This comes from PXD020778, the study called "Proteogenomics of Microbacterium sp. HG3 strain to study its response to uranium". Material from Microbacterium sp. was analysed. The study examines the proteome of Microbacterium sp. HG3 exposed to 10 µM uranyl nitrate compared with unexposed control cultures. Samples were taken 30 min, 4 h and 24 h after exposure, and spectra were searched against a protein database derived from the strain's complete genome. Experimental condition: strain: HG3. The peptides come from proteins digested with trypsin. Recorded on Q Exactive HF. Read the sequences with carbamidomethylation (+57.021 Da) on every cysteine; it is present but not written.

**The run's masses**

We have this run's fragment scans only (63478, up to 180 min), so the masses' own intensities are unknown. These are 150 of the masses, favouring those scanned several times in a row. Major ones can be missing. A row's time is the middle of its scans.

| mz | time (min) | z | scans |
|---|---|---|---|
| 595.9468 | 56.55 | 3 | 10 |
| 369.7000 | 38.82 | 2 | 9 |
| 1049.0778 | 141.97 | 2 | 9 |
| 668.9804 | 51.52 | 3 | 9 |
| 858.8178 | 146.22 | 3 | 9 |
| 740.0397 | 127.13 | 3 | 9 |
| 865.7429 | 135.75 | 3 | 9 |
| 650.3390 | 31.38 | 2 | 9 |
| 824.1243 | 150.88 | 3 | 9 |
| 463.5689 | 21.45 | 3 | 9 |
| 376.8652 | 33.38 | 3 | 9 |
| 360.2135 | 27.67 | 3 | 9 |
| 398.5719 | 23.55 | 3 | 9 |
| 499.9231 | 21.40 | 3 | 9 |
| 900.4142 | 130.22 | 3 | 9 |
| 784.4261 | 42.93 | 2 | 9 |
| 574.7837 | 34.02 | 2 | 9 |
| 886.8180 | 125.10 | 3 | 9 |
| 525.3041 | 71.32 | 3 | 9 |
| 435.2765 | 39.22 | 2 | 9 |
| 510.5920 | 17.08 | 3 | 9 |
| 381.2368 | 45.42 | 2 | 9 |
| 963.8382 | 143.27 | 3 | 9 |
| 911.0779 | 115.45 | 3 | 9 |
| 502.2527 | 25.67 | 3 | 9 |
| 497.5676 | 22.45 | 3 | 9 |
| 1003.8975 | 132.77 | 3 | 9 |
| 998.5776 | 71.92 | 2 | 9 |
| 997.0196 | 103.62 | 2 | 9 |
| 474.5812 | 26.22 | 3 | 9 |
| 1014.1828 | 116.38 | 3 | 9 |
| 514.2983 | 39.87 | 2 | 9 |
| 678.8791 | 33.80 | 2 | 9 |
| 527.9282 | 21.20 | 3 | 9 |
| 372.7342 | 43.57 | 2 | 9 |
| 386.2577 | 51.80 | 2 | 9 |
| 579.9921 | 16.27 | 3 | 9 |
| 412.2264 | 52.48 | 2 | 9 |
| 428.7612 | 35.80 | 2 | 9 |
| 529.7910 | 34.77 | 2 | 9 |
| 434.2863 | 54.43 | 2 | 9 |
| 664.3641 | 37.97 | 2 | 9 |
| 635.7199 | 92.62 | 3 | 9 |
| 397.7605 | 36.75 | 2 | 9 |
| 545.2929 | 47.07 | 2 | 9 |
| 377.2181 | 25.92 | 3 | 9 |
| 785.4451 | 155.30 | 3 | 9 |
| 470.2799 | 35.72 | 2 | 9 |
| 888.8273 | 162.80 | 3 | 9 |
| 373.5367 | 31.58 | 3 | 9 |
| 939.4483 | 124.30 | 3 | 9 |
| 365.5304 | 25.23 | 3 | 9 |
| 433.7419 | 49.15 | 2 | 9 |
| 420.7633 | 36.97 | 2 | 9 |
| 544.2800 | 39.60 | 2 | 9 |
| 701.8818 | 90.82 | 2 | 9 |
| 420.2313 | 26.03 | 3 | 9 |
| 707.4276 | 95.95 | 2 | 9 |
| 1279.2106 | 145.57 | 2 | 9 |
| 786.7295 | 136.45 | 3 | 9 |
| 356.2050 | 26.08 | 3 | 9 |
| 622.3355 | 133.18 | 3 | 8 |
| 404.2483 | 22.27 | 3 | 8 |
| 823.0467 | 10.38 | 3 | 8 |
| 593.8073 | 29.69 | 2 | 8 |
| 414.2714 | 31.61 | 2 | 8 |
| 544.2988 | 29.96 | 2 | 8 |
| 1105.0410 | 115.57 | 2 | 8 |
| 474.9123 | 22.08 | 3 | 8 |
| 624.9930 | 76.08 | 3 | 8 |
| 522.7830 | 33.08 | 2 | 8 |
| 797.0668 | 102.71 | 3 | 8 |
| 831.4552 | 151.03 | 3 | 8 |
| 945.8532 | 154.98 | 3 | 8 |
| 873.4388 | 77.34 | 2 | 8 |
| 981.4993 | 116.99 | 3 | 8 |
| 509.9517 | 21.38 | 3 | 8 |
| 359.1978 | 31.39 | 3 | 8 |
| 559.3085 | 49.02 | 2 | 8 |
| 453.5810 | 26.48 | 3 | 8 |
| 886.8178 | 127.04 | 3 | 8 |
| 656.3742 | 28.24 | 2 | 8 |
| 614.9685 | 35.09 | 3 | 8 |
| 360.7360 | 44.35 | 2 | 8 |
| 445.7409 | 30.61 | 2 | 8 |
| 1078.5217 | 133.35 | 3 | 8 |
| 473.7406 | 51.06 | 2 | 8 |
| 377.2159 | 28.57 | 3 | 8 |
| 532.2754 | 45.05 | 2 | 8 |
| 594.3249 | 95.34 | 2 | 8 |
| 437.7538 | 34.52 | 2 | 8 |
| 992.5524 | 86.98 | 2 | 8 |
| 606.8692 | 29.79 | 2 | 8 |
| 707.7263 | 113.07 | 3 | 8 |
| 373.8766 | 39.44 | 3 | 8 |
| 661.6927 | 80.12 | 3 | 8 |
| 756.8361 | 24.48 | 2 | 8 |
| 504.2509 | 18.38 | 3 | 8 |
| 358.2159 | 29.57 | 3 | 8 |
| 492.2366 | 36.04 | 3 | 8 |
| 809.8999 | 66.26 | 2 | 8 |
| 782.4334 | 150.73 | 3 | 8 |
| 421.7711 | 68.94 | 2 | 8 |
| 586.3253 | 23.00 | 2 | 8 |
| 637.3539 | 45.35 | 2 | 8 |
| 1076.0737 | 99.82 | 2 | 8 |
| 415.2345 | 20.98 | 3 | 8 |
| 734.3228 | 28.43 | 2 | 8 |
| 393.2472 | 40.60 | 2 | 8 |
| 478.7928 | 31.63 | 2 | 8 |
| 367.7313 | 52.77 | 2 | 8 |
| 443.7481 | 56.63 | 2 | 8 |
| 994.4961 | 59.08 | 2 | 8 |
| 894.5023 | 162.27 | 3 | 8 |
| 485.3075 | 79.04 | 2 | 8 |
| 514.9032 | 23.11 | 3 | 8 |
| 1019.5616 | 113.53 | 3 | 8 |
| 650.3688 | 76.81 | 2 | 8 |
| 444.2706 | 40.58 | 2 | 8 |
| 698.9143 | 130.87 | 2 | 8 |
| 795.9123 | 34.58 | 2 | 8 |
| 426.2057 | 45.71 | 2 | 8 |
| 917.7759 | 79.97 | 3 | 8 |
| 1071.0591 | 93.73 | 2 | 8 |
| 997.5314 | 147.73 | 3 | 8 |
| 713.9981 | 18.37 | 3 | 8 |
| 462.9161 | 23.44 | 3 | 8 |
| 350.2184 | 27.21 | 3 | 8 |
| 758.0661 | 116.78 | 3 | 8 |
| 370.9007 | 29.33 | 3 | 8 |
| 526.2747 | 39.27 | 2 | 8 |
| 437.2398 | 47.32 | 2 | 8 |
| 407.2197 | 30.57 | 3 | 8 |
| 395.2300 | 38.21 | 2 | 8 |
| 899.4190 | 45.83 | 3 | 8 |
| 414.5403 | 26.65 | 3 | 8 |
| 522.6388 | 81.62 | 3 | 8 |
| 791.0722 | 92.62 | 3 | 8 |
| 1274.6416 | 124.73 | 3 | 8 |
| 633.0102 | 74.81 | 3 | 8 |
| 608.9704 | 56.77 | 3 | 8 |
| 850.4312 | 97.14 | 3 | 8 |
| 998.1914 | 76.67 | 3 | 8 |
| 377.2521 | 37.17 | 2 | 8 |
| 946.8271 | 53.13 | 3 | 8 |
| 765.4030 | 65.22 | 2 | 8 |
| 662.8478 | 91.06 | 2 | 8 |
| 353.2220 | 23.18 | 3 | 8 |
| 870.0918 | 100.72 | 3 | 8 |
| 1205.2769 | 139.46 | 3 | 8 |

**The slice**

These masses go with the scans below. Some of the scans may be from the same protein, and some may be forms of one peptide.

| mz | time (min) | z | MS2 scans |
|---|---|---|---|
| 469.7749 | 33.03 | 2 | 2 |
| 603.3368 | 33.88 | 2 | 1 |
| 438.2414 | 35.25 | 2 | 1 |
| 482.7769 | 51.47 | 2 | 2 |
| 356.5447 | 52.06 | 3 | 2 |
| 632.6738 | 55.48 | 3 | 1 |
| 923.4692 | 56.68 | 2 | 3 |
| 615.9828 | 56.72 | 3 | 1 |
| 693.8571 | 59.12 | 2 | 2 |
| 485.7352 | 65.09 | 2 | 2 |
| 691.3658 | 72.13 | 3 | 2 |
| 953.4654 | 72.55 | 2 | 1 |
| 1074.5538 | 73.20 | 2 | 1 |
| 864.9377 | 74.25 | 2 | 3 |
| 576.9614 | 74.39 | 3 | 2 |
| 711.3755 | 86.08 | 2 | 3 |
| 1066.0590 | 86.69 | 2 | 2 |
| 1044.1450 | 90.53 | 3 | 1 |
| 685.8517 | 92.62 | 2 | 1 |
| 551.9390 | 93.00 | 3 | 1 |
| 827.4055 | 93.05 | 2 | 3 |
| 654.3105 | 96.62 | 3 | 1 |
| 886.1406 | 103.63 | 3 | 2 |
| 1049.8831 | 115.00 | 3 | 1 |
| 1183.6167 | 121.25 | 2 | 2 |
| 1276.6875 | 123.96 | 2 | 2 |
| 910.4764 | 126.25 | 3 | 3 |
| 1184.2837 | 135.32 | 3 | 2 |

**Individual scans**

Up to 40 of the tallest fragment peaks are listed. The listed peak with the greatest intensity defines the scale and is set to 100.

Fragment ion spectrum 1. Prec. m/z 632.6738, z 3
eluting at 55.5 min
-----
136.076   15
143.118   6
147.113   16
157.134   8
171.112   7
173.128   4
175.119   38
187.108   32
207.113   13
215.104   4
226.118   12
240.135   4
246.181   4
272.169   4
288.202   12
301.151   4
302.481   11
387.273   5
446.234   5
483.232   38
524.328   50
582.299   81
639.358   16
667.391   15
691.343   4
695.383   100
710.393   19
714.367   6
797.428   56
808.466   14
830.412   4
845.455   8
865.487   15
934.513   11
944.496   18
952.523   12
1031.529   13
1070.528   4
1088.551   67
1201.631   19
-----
Ions assigned:
175.12  y1 +R
288.20  y2 +I
387.27  y3 +V
524.33  y4 +H
639.36  y5 +D
710.39  y6 +A
797.43  y7 +S
944.50  y8 +F
1031.53  y9 +S
1088.55  y10 +G
1201.63  y11 +I
483.23  b4
582.30  b5 +V
695.38  b6 +I
808.47  b7 +I
865.49  b8 +G
952.52  b9 +S
1070.53  y10-18
934.51  b9-18
667.39  a6
143.12  internal IG-28
171.11  internal IG
187.11  internal DV-28
215.10  internal DV
Best match: RNPDVIIGSFSADHVIR
Confidence: 99%

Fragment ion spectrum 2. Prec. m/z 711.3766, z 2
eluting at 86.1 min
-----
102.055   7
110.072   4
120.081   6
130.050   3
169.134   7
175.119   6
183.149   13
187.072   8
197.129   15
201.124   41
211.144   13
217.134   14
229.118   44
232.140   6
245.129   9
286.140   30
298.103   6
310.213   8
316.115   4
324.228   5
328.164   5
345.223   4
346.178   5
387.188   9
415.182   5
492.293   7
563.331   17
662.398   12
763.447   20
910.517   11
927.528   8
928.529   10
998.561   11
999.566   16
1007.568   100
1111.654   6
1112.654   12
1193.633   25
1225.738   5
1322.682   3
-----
Ions assigned:
175.12  y1 +R
232.14  y2 +G
345.22  y3 +I
492.29  y4 +F
563.33  y5 +A
662.40  y6 +V
763.45  y7 +T
910.52  y8 +F
1007.57  y9 +P
1193.63  y11 +GE
1322.68  y12 +E
229.12  b2 +VE
286.14  b3 +G
415.18  b4 +E
201.12  a2
387.19  a4
187.07  internal EG
217.13  internal PF-28
245.13  internal PF
298.10  internal EGE-18
316.12  internal EGE
328.16  internal PFT-18
346.18  internal PFT
102.06  immonium E
120.08  immonium F
Best match: VEGEPFTVAFIGR
Confidence: 99%
Likely co-fragmented peptide: VPIIAGAIELTAPR/2 at m/z 710.93, with b2 197.13, b3 310.21, y9 927.53, y10 998.56, y11 1111.65

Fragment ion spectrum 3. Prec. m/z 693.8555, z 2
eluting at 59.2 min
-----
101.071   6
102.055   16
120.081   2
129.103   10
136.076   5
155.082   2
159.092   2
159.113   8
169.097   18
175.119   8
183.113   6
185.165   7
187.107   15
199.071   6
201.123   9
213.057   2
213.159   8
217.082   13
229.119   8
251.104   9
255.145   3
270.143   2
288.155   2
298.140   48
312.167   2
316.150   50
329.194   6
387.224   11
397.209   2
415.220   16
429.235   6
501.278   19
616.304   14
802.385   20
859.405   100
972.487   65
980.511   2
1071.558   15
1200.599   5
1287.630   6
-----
Ions assigned:
175.12  y1 +R
329.19  y3 +GP
501.28  y5 +AT
616.30  y6 +D
802.39  y7 +W
859.41  y8 +G
972.49  y9 +I
1071.56  y10 +V
1200.60  y11 +E
1287.63  y12 +S
187.11  b2 +VS
316.15  b3 +E
415.22  b4 +V
255.15  y2-17
312.17  y3-17
169.10  b2-18
298.14  b3-18
397.21  b4-18
159.11  a2
288.16  a3
387.22  a4
155.08  internal GP
185.17  internal VI-28
199.07  internal SE-18
201.12  internal EV-28
213.16  internal VI
217.08  internal SE
229.12  internal EV
429.24  internal SEVI
102.06  immonium E
159.09  immonium W
Best match: VSEVIGWDATGPR
Confidence: 99%

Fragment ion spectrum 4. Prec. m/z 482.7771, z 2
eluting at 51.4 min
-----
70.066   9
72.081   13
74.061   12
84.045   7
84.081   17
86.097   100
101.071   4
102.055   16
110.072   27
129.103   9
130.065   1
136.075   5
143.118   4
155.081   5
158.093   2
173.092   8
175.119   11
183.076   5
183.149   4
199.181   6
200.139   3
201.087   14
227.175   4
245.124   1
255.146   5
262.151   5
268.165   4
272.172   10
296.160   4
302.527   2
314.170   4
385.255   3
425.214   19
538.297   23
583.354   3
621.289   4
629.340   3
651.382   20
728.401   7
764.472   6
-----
Ions assigned:
175.12  y1 +R
262.15  y2 +S
425.21  y3 +Y
538.30  y4 +L
651.38  y5 +L
764.47  y6 +I
201.09  b2 +EA
314.17  b3 +I
158.09  y1-17
245.12  y2-17
183.08  b2-18
296.16  b3-18
102.06  a1
173.09  a2
199.18  internal IL-28
227.18  internal IL
84.05  immonium E-18
86.10  immonium L/I
136.08  immonium Y
Best match: EAILLYSR
Confidence: 99%

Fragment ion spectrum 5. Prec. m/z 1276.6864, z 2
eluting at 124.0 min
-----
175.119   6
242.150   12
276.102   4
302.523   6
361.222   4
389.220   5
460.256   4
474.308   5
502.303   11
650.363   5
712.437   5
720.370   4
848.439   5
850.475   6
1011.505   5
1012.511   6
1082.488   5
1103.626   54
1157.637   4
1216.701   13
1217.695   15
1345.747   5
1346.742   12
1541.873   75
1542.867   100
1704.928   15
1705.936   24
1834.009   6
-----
Ions assigned:
175.12  y1 +R
650.36  y5
850.48  y7 +TV
1103.63  y10 +PGV
1216.70  y11 +I
1345.75  y12 +E
1541.87  y14 +PV
1704.93  y15 +Y
242.15  b3 +AGL
389.22  b4 +F
502.30  b5 +L
720.37  b7 +AM(+15.99)
848.44  b8 +Q
1011.51  b9 +Y
361.22  a4
474.31  a5
276.10  internal M(+15.99)Q
1012.51  b9 isotope
1217.70  y11 isotope
1542.87  y14 isotope
1705.94  y15 isotope
Best match: AGLFLAM(+15.99)QYPVEIPGVTVTNFLR
Confidence: 99%

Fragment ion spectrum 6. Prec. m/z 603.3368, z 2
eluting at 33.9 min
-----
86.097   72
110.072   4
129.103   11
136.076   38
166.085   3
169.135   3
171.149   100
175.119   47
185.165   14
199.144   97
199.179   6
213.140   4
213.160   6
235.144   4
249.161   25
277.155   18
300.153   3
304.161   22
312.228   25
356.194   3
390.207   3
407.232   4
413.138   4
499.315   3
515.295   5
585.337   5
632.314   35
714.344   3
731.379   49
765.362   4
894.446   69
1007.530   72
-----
Ions assigned:
175.12  y1 +R
390.21  y3 +NT
632.31  y5 +NQ
731.38  y6 +V
894.45  y7 +Y
1007.53  y8 +L
199.14  b2 +VV
312.23  b3 +L
171.15  a2
185.17  internal VL-28
213.16  internal VL
249.16  internal LY-28
277.16  internal LY
86.10  immonium L/I
136.08  immonium Y
Best match: VVLYVNQNTR
Confidence: 99%

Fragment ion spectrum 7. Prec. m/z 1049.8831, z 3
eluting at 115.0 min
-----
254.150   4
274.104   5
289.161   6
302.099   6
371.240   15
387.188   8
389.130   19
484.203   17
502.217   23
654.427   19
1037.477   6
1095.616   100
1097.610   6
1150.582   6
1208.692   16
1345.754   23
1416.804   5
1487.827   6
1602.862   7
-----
Ions assigned:
371.24  y3 +PVR
654.43  y6 +AVI
1095.62  y11
1208.69  y12 +L
1345.75  y13 +H
1416.80  y14 +A
1487.83  y15 +A
1602.86  y16 +D
387.19  b4
502.22  b5 +D
254.15  b3-18
484.20  b5-18
274.10  internal SAD
302.10  internal ADD
389.13  internal SADD
Best match: ISADDLSTVLEATEVDAAHLPATGDAVIPVR at M+1
Confidence: 90%

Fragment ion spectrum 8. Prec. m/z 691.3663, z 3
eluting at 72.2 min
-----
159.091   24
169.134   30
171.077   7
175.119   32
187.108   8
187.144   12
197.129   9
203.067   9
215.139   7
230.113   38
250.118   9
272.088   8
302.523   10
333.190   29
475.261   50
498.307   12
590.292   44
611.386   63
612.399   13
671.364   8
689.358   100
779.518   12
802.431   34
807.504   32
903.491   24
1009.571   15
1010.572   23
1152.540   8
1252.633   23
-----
Ions assigned:
175.12  y1 +R
333.19  y3 +GT
475.26  y5 +AA
590.29  y6 +D
689.36  y7 +V
802.43  y8 +I
903.49  y9 +T
498.31  b4
611.39  b5 +L
807.50  b7 +PV
1009.57  b9 +SD
1252.63  b11-18
779.52  a7
169.13  internal PV-28
187.11  internal VS
187.14  internal TI-28
197.13  internal PV
203.07  internal SD
215.14  internal TI
230.11  internal AGT
Best match: VRLELPVSDCTIVDAAGTR
Confidence: 99%

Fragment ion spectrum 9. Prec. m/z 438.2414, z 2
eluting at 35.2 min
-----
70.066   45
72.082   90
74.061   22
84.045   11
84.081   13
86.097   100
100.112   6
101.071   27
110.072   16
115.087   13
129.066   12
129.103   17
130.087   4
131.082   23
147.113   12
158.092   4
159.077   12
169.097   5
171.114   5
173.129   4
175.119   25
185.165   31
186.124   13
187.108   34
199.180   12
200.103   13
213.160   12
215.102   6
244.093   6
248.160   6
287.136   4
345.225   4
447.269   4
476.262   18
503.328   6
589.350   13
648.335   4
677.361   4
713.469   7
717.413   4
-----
Ions assigned:
175.12  y1 +R
345.23  y3 +GL
476.26  y4 +M
589.35  y5 +I
717.41  y6 +Q
159.08  b2 +SA
287.14  b3 +Q
158.09  y1-17
131.08  a2
84.05  immonium Q-17
86.10  immonium L/I
101.07  immonium Q
Best match: SAQIMGLR
Confidence: 99%

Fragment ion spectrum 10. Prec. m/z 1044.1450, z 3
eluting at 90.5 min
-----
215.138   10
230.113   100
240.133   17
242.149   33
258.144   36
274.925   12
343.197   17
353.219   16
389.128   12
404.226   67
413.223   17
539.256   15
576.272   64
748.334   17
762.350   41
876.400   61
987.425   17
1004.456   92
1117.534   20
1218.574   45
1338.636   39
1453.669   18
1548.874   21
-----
Ions assigned:
404.23  y4
576.27  y6 +GD
762.35  y7 +W
876.40  y8 +N
1004.46  y9 +Q
1117.53  y10 +I
1218.57  y11 +T
258.14  b3 +GVT
987.43  y9-17
240.13  b3-18
353.22  b4-18
215.14  internal TI
230.11  internal GTA
242.15  internal IQ
343.20  internal TIQ
389.13  internal TDGD
Best match: GVTIQNFGDGSGNYTDGDLTIQNWGDGTAR at M+1
Confidence: 80%

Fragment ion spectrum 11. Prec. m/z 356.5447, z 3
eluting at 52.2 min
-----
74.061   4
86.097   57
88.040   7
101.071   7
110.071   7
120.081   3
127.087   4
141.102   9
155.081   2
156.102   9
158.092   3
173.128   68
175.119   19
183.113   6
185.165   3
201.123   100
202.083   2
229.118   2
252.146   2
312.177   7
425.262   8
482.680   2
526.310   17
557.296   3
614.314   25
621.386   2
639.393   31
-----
Ions assigned:
175.12  y1 +R
312.18  y2 +H
425.26  y3 +L
526.31  y4 +T
639.39  y5 +L
229.12  b2 +DI
158.09  y1-17
621.39  y5-18
88.04  a1
201.12  a2
74.06  immonium T
86.10  immonium L/I
110.07  immonium H
Best match: DITVLTLHR
Confidence: 99%

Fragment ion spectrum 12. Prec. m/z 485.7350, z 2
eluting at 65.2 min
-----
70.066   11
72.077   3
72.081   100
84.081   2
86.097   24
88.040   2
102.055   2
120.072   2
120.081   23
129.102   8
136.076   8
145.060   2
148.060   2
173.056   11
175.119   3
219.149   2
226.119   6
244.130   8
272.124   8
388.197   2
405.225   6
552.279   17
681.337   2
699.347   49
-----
Ions assigned:
148.06  y1 +E
552.28  y4 +TRF
699.35  y5 +F
173.06  b2 +DG
272.12  b3 +V
681.34  y5-18
88.04  a1
145.06  a2
244.13  a3
405.23  internal FTR
72.08  immonium V
102.06  immonium E
120.08  immonium F
Best match: DGVFTRFE
Confidence: 99%

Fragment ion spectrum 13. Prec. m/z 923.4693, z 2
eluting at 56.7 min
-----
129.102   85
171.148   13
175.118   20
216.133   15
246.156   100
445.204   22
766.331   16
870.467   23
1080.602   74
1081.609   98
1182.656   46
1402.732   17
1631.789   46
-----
Ions assigned:
175.12  y1 +R
246.16  y2 +A
870.47  y8
1080.60  y10 +PI
216.13  b2 +SK
445.20  b5 +GGD
766.33  b8 +GYT
1081.61  y10 isotope
Best match: SKGGDGYTPIGPELIDAR
Confidence: 90%

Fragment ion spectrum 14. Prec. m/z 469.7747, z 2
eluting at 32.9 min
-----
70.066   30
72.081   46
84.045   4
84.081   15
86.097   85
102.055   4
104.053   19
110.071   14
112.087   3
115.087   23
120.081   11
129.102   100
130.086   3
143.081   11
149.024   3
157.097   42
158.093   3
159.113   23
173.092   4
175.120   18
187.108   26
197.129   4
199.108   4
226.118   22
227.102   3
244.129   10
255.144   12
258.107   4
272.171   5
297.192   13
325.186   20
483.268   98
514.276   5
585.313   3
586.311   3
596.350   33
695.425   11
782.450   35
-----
Ions assigned:
175.12  y1 +R
272.17  y2 +P
483.27  y4 +PN
596.35  y5 +I
695.43  y6 +V
782.45  y7 +S
157.10  b2 +GV
244.13  b3 +S
158.09  y1-17
255.14  y2-17
226.12  b3-18
325.19  b4-18
129.10  a2
159.11  internal VS-28
187.11  internal VS
70.07  immonium P
72.08  immonium V
86.10  immonium L/I
112.09  immonium R-17
Best match: GVSVIPNPR
Confidence: 99%

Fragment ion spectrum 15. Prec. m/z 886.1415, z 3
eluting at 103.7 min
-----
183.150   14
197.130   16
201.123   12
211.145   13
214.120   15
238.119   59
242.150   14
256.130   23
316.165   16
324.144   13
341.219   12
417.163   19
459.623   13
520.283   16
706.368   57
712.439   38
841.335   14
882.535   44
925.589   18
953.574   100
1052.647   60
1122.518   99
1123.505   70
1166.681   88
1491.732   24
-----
Ions assigned:
417.16  y4
841.34  y7 +THW
1122.52  y10 +PLA
712.44  b6
882.54  b8 +VA
953.57  b9 +A
1052.65  b10 +V
1166.68  b11 +N
183.15  internal LP-28
211.15  internal LP
214.12  internal VN
238.12  internal PSA-18
242.15  internal VAA
256.13  internal PSA
324.14  internal HW
341.22  internal VAAV
520.28  internal PLATH
706.37  internal PLATHW
Best match: RVLTEIVAAVNPSALPLATHWPADD
Confidence: 90%

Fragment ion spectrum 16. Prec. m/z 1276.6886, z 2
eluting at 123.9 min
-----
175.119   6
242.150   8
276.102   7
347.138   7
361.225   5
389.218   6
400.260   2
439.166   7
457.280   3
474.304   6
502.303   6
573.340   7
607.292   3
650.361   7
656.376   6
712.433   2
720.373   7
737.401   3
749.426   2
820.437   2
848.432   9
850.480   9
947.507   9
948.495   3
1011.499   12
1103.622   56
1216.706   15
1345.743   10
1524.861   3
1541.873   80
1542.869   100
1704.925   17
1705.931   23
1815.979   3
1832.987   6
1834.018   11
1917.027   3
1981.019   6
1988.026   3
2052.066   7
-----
The same precursor as scan 5 and at about the same time. Recurring here: scan 5's y1, y5, y7, y10, y11, y12, y14 and y15.
Ions assigned:
175.12  y1 +R
650.36  y5
749.43  y6 +V
850.48  y7 +T
1103.62  y10 +PGV
1216.71  y11 +I
1345.74  y12 +E
1541.87  y14 +PV
1704.93  y15 +Y
1832.99  y16 +Q
242.15  b3 +AGL
389.22  b4 +F
502.30  b5 +L
573.34  b6 +A
720.37  b7 +M(+15.99)
848.43  b8 +Q
1011.50  b9 +Y
1815.98  y16-17
656.38  b7-64
361.23  a4
474.30  a5
820.44  a8
276.10  internal M(+15.99)Q
347.14  internal AM(+15.99)Q
439.17  internal M(+15.99)QY
1542.87  y14 isotope
1705.93  y15 isotope
Best match: AGLFLAM(+15.99)QYPVEIPGVTVTNFLR
Confidence: 99%

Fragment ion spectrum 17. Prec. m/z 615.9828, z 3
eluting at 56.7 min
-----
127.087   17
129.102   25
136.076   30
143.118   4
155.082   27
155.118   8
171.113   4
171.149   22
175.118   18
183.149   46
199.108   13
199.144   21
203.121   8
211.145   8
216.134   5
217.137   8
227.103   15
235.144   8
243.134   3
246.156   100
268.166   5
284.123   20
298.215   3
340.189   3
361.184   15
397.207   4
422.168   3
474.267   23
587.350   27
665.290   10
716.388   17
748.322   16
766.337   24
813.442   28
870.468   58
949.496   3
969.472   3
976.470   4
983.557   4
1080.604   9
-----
Same neutral mass as scan 13, at another charge and at about the same time. The peaks in common include scan 13's b2, b8, y1, y2, y8 and y10.
Ions assigned:
175.12  y1 +R
246.16  y2 +A
361.18  y3 +D
474.27  y4 +I
587.35  y5 +L
716.39  y6 +E
813.44  y7 +P
870.47  y8 +G
983.56  y9 +I
1080.60  y10 +P
216.13  b2 +SK
665.29  b7
766.34  b8 +T
976.47  b10 +PI
199.11  b2-17
748.32  b8-18
127.09  internal GP-28
143.12  internal IG-28
155.08  internal GP
171.11  internal IG
183.15  internal PI-28
211.15  internal PI
227.10  internal PE
243.13  internal EL
268.17  internal PIG
284.12  internal GPE
340.19  internal PEL
397.21  internal IGPE
136.08  immonium Y
Best match: SKGGDGYTPIGPELIDAR
Confidence: 99%

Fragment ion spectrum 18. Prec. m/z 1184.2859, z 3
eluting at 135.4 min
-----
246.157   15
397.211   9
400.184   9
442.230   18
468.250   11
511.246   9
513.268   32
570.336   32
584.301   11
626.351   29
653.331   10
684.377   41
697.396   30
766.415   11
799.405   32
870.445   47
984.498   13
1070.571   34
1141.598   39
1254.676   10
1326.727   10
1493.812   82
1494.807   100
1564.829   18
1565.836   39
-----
Ions assigned:
246.16  y2 +AR
570.34  y5 +PVQ
684.38  y6 +N
799.41  y7 +D
870.45  y8 +A
1070.57  y10 +TV
1141.60  y11 +A
1254.68  y12 +L
1493.81  y15 +PAA
442.23  b5
513.27  b6 +A
626.35  b7 +L
697.40  b8 +A
984.50  b11 +SAE
1564.83  b17
766.42  b9-18
397.21  internal PALD
400.18  internal VADN
468.25  internal PALDA
1494.81  y15 isotope
Best match: AALDAALASAEPALDALSATYAPAALATVADNPVQAR
Confidence: 90%

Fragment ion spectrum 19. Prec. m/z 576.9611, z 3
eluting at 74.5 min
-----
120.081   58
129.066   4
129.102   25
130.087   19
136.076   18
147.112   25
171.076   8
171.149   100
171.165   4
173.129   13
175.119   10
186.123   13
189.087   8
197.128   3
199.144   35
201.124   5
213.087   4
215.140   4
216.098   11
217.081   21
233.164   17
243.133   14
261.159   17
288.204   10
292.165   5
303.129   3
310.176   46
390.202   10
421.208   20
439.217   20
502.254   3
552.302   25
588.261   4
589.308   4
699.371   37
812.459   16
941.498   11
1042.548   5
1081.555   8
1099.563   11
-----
Ions assigned:
147.11  y1 +K
310.18  y2 +Y
439.22  y3 +E
552.30  y4 +L
699.37  y5 +F
812.46  y6 +L
941.50  y7 +E
1042.55  y8 +T
1099.56  y9 +G
199.14  b2 +VV
502.25  b5 +TDS
129.10  y1-18
130.09  y1-17
292.17  y2-18
421.21  y3-18
1081.56  y9-18
171.15  a2
173.13  internal VT-28
189.09  internal TD-28
201.12  internal VT
215.14  internal EL-28
216.10  internal SQ
217.08  internal TD
233.16  internal LF-28
243.13  internal EL
261.16  internal LF
390.20  internal ELF
120.08  immonium F
136.08  immonium Y
Best match: VVTDSQGTELFLEYK
Confidence: 99%

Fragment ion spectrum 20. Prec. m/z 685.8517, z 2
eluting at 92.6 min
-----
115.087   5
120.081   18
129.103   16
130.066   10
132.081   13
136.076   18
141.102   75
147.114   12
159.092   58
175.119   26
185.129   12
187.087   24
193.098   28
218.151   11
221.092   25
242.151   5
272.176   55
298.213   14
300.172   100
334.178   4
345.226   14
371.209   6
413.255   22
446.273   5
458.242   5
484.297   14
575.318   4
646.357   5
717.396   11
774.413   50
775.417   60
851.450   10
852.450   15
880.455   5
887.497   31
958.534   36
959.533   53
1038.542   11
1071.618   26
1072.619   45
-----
Ions assigned:
147.11  y1 +K
218.15  y2 +A
851.45  y8
221.09  b2 +GY
334.18  b3 +L
129.10  y1-18
193.10  a2
120.08  immonium F
136.08  immonium Y
159.09  immonium W
Best match: GYLWNAGMFIAK
Confidence: 90%

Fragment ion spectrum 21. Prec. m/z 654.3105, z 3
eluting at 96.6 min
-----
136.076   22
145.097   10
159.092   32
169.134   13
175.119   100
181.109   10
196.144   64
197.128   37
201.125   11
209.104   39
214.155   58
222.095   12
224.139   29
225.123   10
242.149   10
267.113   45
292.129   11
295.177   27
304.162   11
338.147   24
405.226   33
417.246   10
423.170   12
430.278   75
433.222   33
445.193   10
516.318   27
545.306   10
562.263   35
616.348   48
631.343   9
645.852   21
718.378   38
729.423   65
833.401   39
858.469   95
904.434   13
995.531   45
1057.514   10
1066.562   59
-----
Ions assigned:
175.12  y1 +R
304.16  y2 +E
417.25  y3 +I
516.32  y4 +V
631.34  y5 +D
718.38  y6 +S
833.40  y7 +D
904.43  y8 +A
423.17  b3 +MYQ
267.11  a2
136.08  immonium Y
159.09  immonium W
Best match: MYQFWLSTADSDVIER
Confidence: 99%

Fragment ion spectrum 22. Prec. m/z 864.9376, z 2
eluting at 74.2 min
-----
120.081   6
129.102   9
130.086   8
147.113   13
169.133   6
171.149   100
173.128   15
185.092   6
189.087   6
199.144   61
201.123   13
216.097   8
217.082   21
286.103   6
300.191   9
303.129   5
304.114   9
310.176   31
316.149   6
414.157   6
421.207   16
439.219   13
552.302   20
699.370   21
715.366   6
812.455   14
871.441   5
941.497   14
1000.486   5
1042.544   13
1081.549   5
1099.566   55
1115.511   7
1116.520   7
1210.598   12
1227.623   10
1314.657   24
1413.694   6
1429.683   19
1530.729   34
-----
Same neutral mass as scan 19, at another charge and at about the same time. Shared peaks include scan 19's y2, y3, y4, y5, y6, y7, y8 and y9.
Ions assigned:
147.11  y1 +K
310.18  y2 +Y
439.22  y3 +E
552.30  y4 +L
699.37  y5 +F
812.46  y6 +L
941.50  y7 +E
1042.54  y8 +T
1099.57  y9 +G
1227.62  y10 +Q
1314.66  y11 +S
1429.68  y12 +D
1530.73  y13 +T
199.14  b2 +VV
300.19  b3 +T
129.10  y1-18
130.09  y1-17
421.21  y3-18
1081.55  y9-18
1210.60  y10-17
171.15  a2
173.13  internal VT-28
189.09  internal TD-28
201.12  internal VT
216.10  internal SQ
217.08  internal TD
286.10  internal TDS-18
304.11  internal TDS
316.15  internal VTD
120.08  immonium F
Best match: VVTDSQGTELFLEYK
Confidence: 99%

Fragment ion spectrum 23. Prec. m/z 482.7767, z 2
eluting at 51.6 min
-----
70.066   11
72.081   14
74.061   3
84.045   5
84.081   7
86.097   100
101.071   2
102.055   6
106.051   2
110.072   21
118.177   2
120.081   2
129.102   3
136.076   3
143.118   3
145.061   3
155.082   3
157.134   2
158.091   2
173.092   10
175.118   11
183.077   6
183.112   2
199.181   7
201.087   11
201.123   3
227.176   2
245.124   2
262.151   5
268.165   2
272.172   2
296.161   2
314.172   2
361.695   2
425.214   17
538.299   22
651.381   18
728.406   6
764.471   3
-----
The same precursor as scan 4 and at about the same time. The peaks in common include scan 4's b2, b3, y1, y2, y3, y4, y5 and y6.
Ions assigned:
175.12  y1 +R
262.15  y2 +S
425.21  y3 +Y
538.30  y4 +L
651.38  y5 +L
764.47  y6 +I
201.09  b2 +EA
314.17  b3 +I
158.09  y1-17
245.12  y2-17
183.08  b2-18
296.16  b3-18
102.06  a1
173.09  a2
199.18  internal IL-28
227.18  internal IL
84.05  immonium E-18
86.10  immonium L/I
136.08  immonium Y
Best match: EAILLYSR
Confidence: 99%

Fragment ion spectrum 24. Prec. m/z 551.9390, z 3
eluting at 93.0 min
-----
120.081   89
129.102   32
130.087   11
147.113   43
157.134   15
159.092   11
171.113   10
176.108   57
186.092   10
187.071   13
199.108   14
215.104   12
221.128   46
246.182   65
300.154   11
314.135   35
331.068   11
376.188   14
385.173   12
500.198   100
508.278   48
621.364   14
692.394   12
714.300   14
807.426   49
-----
Ions assigned:
147.11  y1 +K
246.18  y2 +V
508.28  y4 +FD
621.36  y5 +I
692.39  y6 +A
807.43  y7 +D
129.10  y1-18
130.09  y1-17
221.13  a2
171.11  internal TP-28
187.07  internal DA
199.11  internal TP
215.10  internal DV
300.15  internal TPT
314.14  internal PTD
376.19  internal IFD
385.17  internal PTDA
500.20  internal PTDAD
120.08  immonium F
Best match: FTPTDADVDAIFDVK
Confidence: 90%

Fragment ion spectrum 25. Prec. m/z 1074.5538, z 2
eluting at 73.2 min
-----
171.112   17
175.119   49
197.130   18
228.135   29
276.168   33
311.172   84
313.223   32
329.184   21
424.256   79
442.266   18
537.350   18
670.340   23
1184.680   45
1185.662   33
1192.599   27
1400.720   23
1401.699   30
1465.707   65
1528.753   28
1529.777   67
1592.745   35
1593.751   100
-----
Ions assigned:
175.12  y1 +R
276.17  y2 +T
1592.75  y16
171.11  b2 +IG
228.14  b3 +G
442.27  b5 +LT
1528.75  y16-64
424.26  b5-18
329.18  internal GGLT
1593.75  y16 isotope
Best match: IGGLTIGAGTDTASEM(+15.99)GPLITR at M+1
Confidence: 90%

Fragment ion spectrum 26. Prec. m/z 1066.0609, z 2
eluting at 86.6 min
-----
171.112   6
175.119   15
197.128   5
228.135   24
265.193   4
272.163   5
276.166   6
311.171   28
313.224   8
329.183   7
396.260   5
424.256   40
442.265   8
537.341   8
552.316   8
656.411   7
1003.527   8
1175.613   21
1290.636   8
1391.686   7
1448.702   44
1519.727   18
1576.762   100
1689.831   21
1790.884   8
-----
Ions assigned:
175.12  y1 +R
276.17  y2 +T
656.41  y6
1003.53  y9 +SEM
1175.61  y11 +TA
1290.64  y12 +D
1391.69  y13 +T
1448.70  y14 +G
1519.73  y15 +A
1576.76  y16 +G
1689.83  y17 +I
1790.88  y18 +T
171.11  b2 +IG
228.14  b3 +G
442.27  b5 +LT
424.26  b5-18
537.34  b6-18
329.18  internal GGLT
Best match: IGGLTIGAGTDTASEMGPLITR
Confidence: 99%

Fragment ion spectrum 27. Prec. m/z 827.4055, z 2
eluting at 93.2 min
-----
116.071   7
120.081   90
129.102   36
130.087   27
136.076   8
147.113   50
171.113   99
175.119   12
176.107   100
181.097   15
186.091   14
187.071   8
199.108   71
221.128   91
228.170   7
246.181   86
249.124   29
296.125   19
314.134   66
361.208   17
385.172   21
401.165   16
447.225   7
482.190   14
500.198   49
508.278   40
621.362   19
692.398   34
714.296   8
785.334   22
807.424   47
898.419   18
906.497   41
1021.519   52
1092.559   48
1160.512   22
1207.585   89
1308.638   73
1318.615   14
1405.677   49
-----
The same neutral mass as scan 24, at another charge and at about the same time. Shared peaks include scan 24's y1, y2, y4, y5, y6 and y7.
Ions assigned:
147.11  y1 +K
246.18  y2 +V
361.21  y3 +D
508.28  y4 +F
621.36  y5 +I
692.40  y6 +A
807.42  y7 +D
906.50  y8 +V
1021.52  y9 +D
1092.56  y10 +A
1207.59  y11 +D
1308.64  y12 +T
1405.68  y13 +P
249.12  b2 +FT
447.23  b4 +PT
129.10  y1-18
130.09  y1-17
228.17  y2-18
221.13  a2
171.11  internal TP-28
181.10  internal TP-18
187.07  internal DA
199.11  internal TP
296.13  internal PTD-18
314.13  internal PTD
385.17  internal PTDA
401.17  internal DADV
500.20  internal PTDAD
120.08  immonium F
Best match: FTPTDADVDAIFDVK
Confidence: 99%

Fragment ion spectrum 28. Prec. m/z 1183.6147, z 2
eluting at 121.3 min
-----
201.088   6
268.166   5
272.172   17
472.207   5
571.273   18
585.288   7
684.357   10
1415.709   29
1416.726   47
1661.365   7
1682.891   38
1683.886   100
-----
Ions assigned:
272.17  y2 +PR
1415.71  y12
1682.89  y15 +PGI
571.27  b6
684.36  b7 +L
268.17  internal LPG
Best match: AAVEAELPGIPDLNVFLESEPR
Confidence: 60%

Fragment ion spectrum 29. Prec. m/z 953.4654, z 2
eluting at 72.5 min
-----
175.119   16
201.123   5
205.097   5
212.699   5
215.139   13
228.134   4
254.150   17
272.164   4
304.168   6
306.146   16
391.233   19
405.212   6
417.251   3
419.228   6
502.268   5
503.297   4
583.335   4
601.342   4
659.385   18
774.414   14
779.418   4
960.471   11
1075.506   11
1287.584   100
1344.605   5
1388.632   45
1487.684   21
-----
Ions assigned:
175.12  y1 +R
503.30  y4 +NLT
659.39  y6 +GV
774.41  y7 +D
960.47  y9 +AD
1075.51  y10 +D
1287.58  y12 +PD
1388.63  y13 +T
1487.68  y14 +V
215.14  b2 +LT
272.16  b3 +G
419.23  b4 +F
254.15  b3-18
601.34  b6-18
391.23  a4
201.12  internal VT
205.10  internal GF
228.13  internal NL
304.17  internal GFV
306.15  internal TGF
405.21  internal TGFV
Best match: LTGFVTPDDADDGVNLTR
Confidence: 99%

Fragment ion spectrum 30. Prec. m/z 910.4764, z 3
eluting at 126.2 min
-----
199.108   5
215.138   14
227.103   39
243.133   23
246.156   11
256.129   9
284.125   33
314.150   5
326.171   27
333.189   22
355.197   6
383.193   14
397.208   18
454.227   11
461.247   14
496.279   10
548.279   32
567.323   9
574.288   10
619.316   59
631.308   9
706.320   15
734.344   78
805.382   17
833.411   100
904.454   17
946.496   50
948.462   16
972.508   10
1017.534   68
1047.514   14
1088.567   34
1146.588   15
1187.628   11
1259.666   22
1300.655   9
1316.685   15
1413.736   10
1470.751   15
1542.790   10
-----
Ions assigned:
246.16  y2 +AR
333.19  y3 +S
461.25  y4 +Q
548.28  y5 +S
619.32  y6 +A
734.34  y7 +D
833.41  y8 +V
946.50  y9 +L
1017.53  y10 +A
1088.57  y11 +A
1187.63  y12 +V
1470.75  y15 +GPE
243.13  b2 +LE
574.29  b5 +PSF
631.31  b6 +G
1047.51  b10
1146.59  b11 +V
1259.67  b12 +L
1316.69  b13 +G
1413.74  b14 +P
1542.79  b15 +E
215.14  a2
199.11  internal EP-28
227.10  internal EP
284.13  internal GPE
326.17  internal PEV
383.19  internal GPEV
397.21  internal LGPE
Best match: LEPSFGPGYVVLGPEVAALVDASQSAR
Confidence: 99%

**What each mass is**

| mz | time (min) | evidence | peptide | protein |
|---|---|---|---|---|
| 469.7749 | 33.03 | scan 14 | GVSVIPNPR | RimK family alpha-L-glutamate ligase (A0ACD4BB04) |
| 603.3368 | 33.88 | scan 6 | VVLYVNQNTR | - |
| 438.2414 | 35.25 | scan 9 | SAQIMGLR | RimK family alpha-L-glutamate ligase (A0ACD4BB04) |
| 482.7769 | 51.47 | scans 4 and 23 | EAILLYSR | Helix-turn-helix domain-containing protein (A0AAJ6ARS0) |
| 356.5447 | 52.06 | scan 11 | DITVLTLHR | RimK family alpha-L-glutamate ligase (A0ACD4BB04) |
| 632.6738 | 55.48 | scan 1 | RNPDVIIGSFSADHVIR | Sugar phosphate nucleotidyltransferase (A0ACD4B9V6) |
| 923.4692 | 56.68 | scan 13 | SKGGDGYTPIGPELIDAR | - |
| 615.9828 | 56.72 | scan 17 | SKGGDGYTPIGPELIDAR | - |
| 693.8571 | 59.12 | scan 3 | VSEVIGWDATGPR | Helix-turn-helix domain-containing protein (A0AAJ6ARS0) |
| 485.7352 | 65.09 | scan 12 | DGVFTRFE | - |
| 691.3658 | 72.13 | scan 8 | VRLELPVSDCTIVDAAGTR | - |
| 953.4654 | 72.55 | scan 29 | LTGFVTPDDADDGVNLTR | - |
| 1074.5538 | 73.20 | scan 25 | IGGLTIGAGTDTASEM(+15.99)GPLITR at M+1 | - |
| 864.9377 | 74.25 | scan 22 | VVTDSQGTELFLEYK | rpmF |
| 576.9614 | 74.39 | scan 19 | VVTDSQGTELFLEYK | rpmF |
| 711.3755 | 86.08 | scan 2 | VEGEPFTVAFIGR | - |
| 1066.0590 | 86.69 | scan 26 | IGGLTIGAGTDTASEMGPLITR | - |
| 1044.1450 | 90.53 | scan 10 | GVTIQNFGDGSGNYTDGDLTIQNWGDGTAR at M+1 (uncertain) | - |
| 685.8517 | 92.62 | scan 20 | GYLWNAGMFIAK | Sugar phosphate nucleotidyltransferase (A0ACD4B9V6) |
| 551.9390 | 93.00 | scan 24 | FTPTDADVDAIFDVK | - |
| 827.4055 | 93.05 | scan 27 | FTPTDADVDAIFDVK | - |
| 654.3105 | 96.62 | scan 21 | MYQFWLSTADSDVIER | - |
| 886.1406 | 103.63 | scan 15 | RVLTEIVAAVNPSALPLATHWPADD | - |
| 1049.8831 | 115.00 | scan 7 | ISADDLSTVLEATEVDAAHLPATGDAVIPVR at M+1 | - |
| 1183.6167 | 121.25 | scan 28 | AAVEAELPGIPDLNVFLESEPR (uncertain) | Sugar phosphate nucleotidyltransferase (A0ACD4B9V6), if the peptide is right |
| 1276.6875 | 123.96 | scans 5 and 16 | AGLFLAM(+15.99)QYPVEIPGVTVTNFLR | sufC |
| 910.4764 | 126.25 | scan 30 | LEPSFGPGYVVLGPEVAALVDASQSAR | Helix-turn-helix domain-containing protein (A0AAJ6ARS0) |
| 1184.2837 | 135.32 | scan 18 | AALDAALASAEPALDALSATYAPAALATVADNPVQAR | - |

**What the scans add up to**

- Scans 1 and 20: 2 peptides of Sugar phosphate nucleotidyltransferase (NMQ05_06225, A0ACD4B9V6, Microbacterium maritypicum). These scans cover residues 107-123 and 198-209 of its 371 residues. Scan 28 may belong here too.
- Scans 3, 4, 23 and 30: 3 peptides of Helix-turn-helix domain-containing protein (PWF71_07525, A0AAJ6ARS0, Microbacterium maritypicum). These scans cover residues 112-119, 239-265 and 355-367 of its 398 residues.
- Scans 9, 11 and 14: 3 peptides of RimK family alpha-L-glutamate ligase (NMQ05_08345, A0ACD4BB04, Microbacterium maritypicum). These scans cover residues 236-243 and 334-351 of its 395 residues.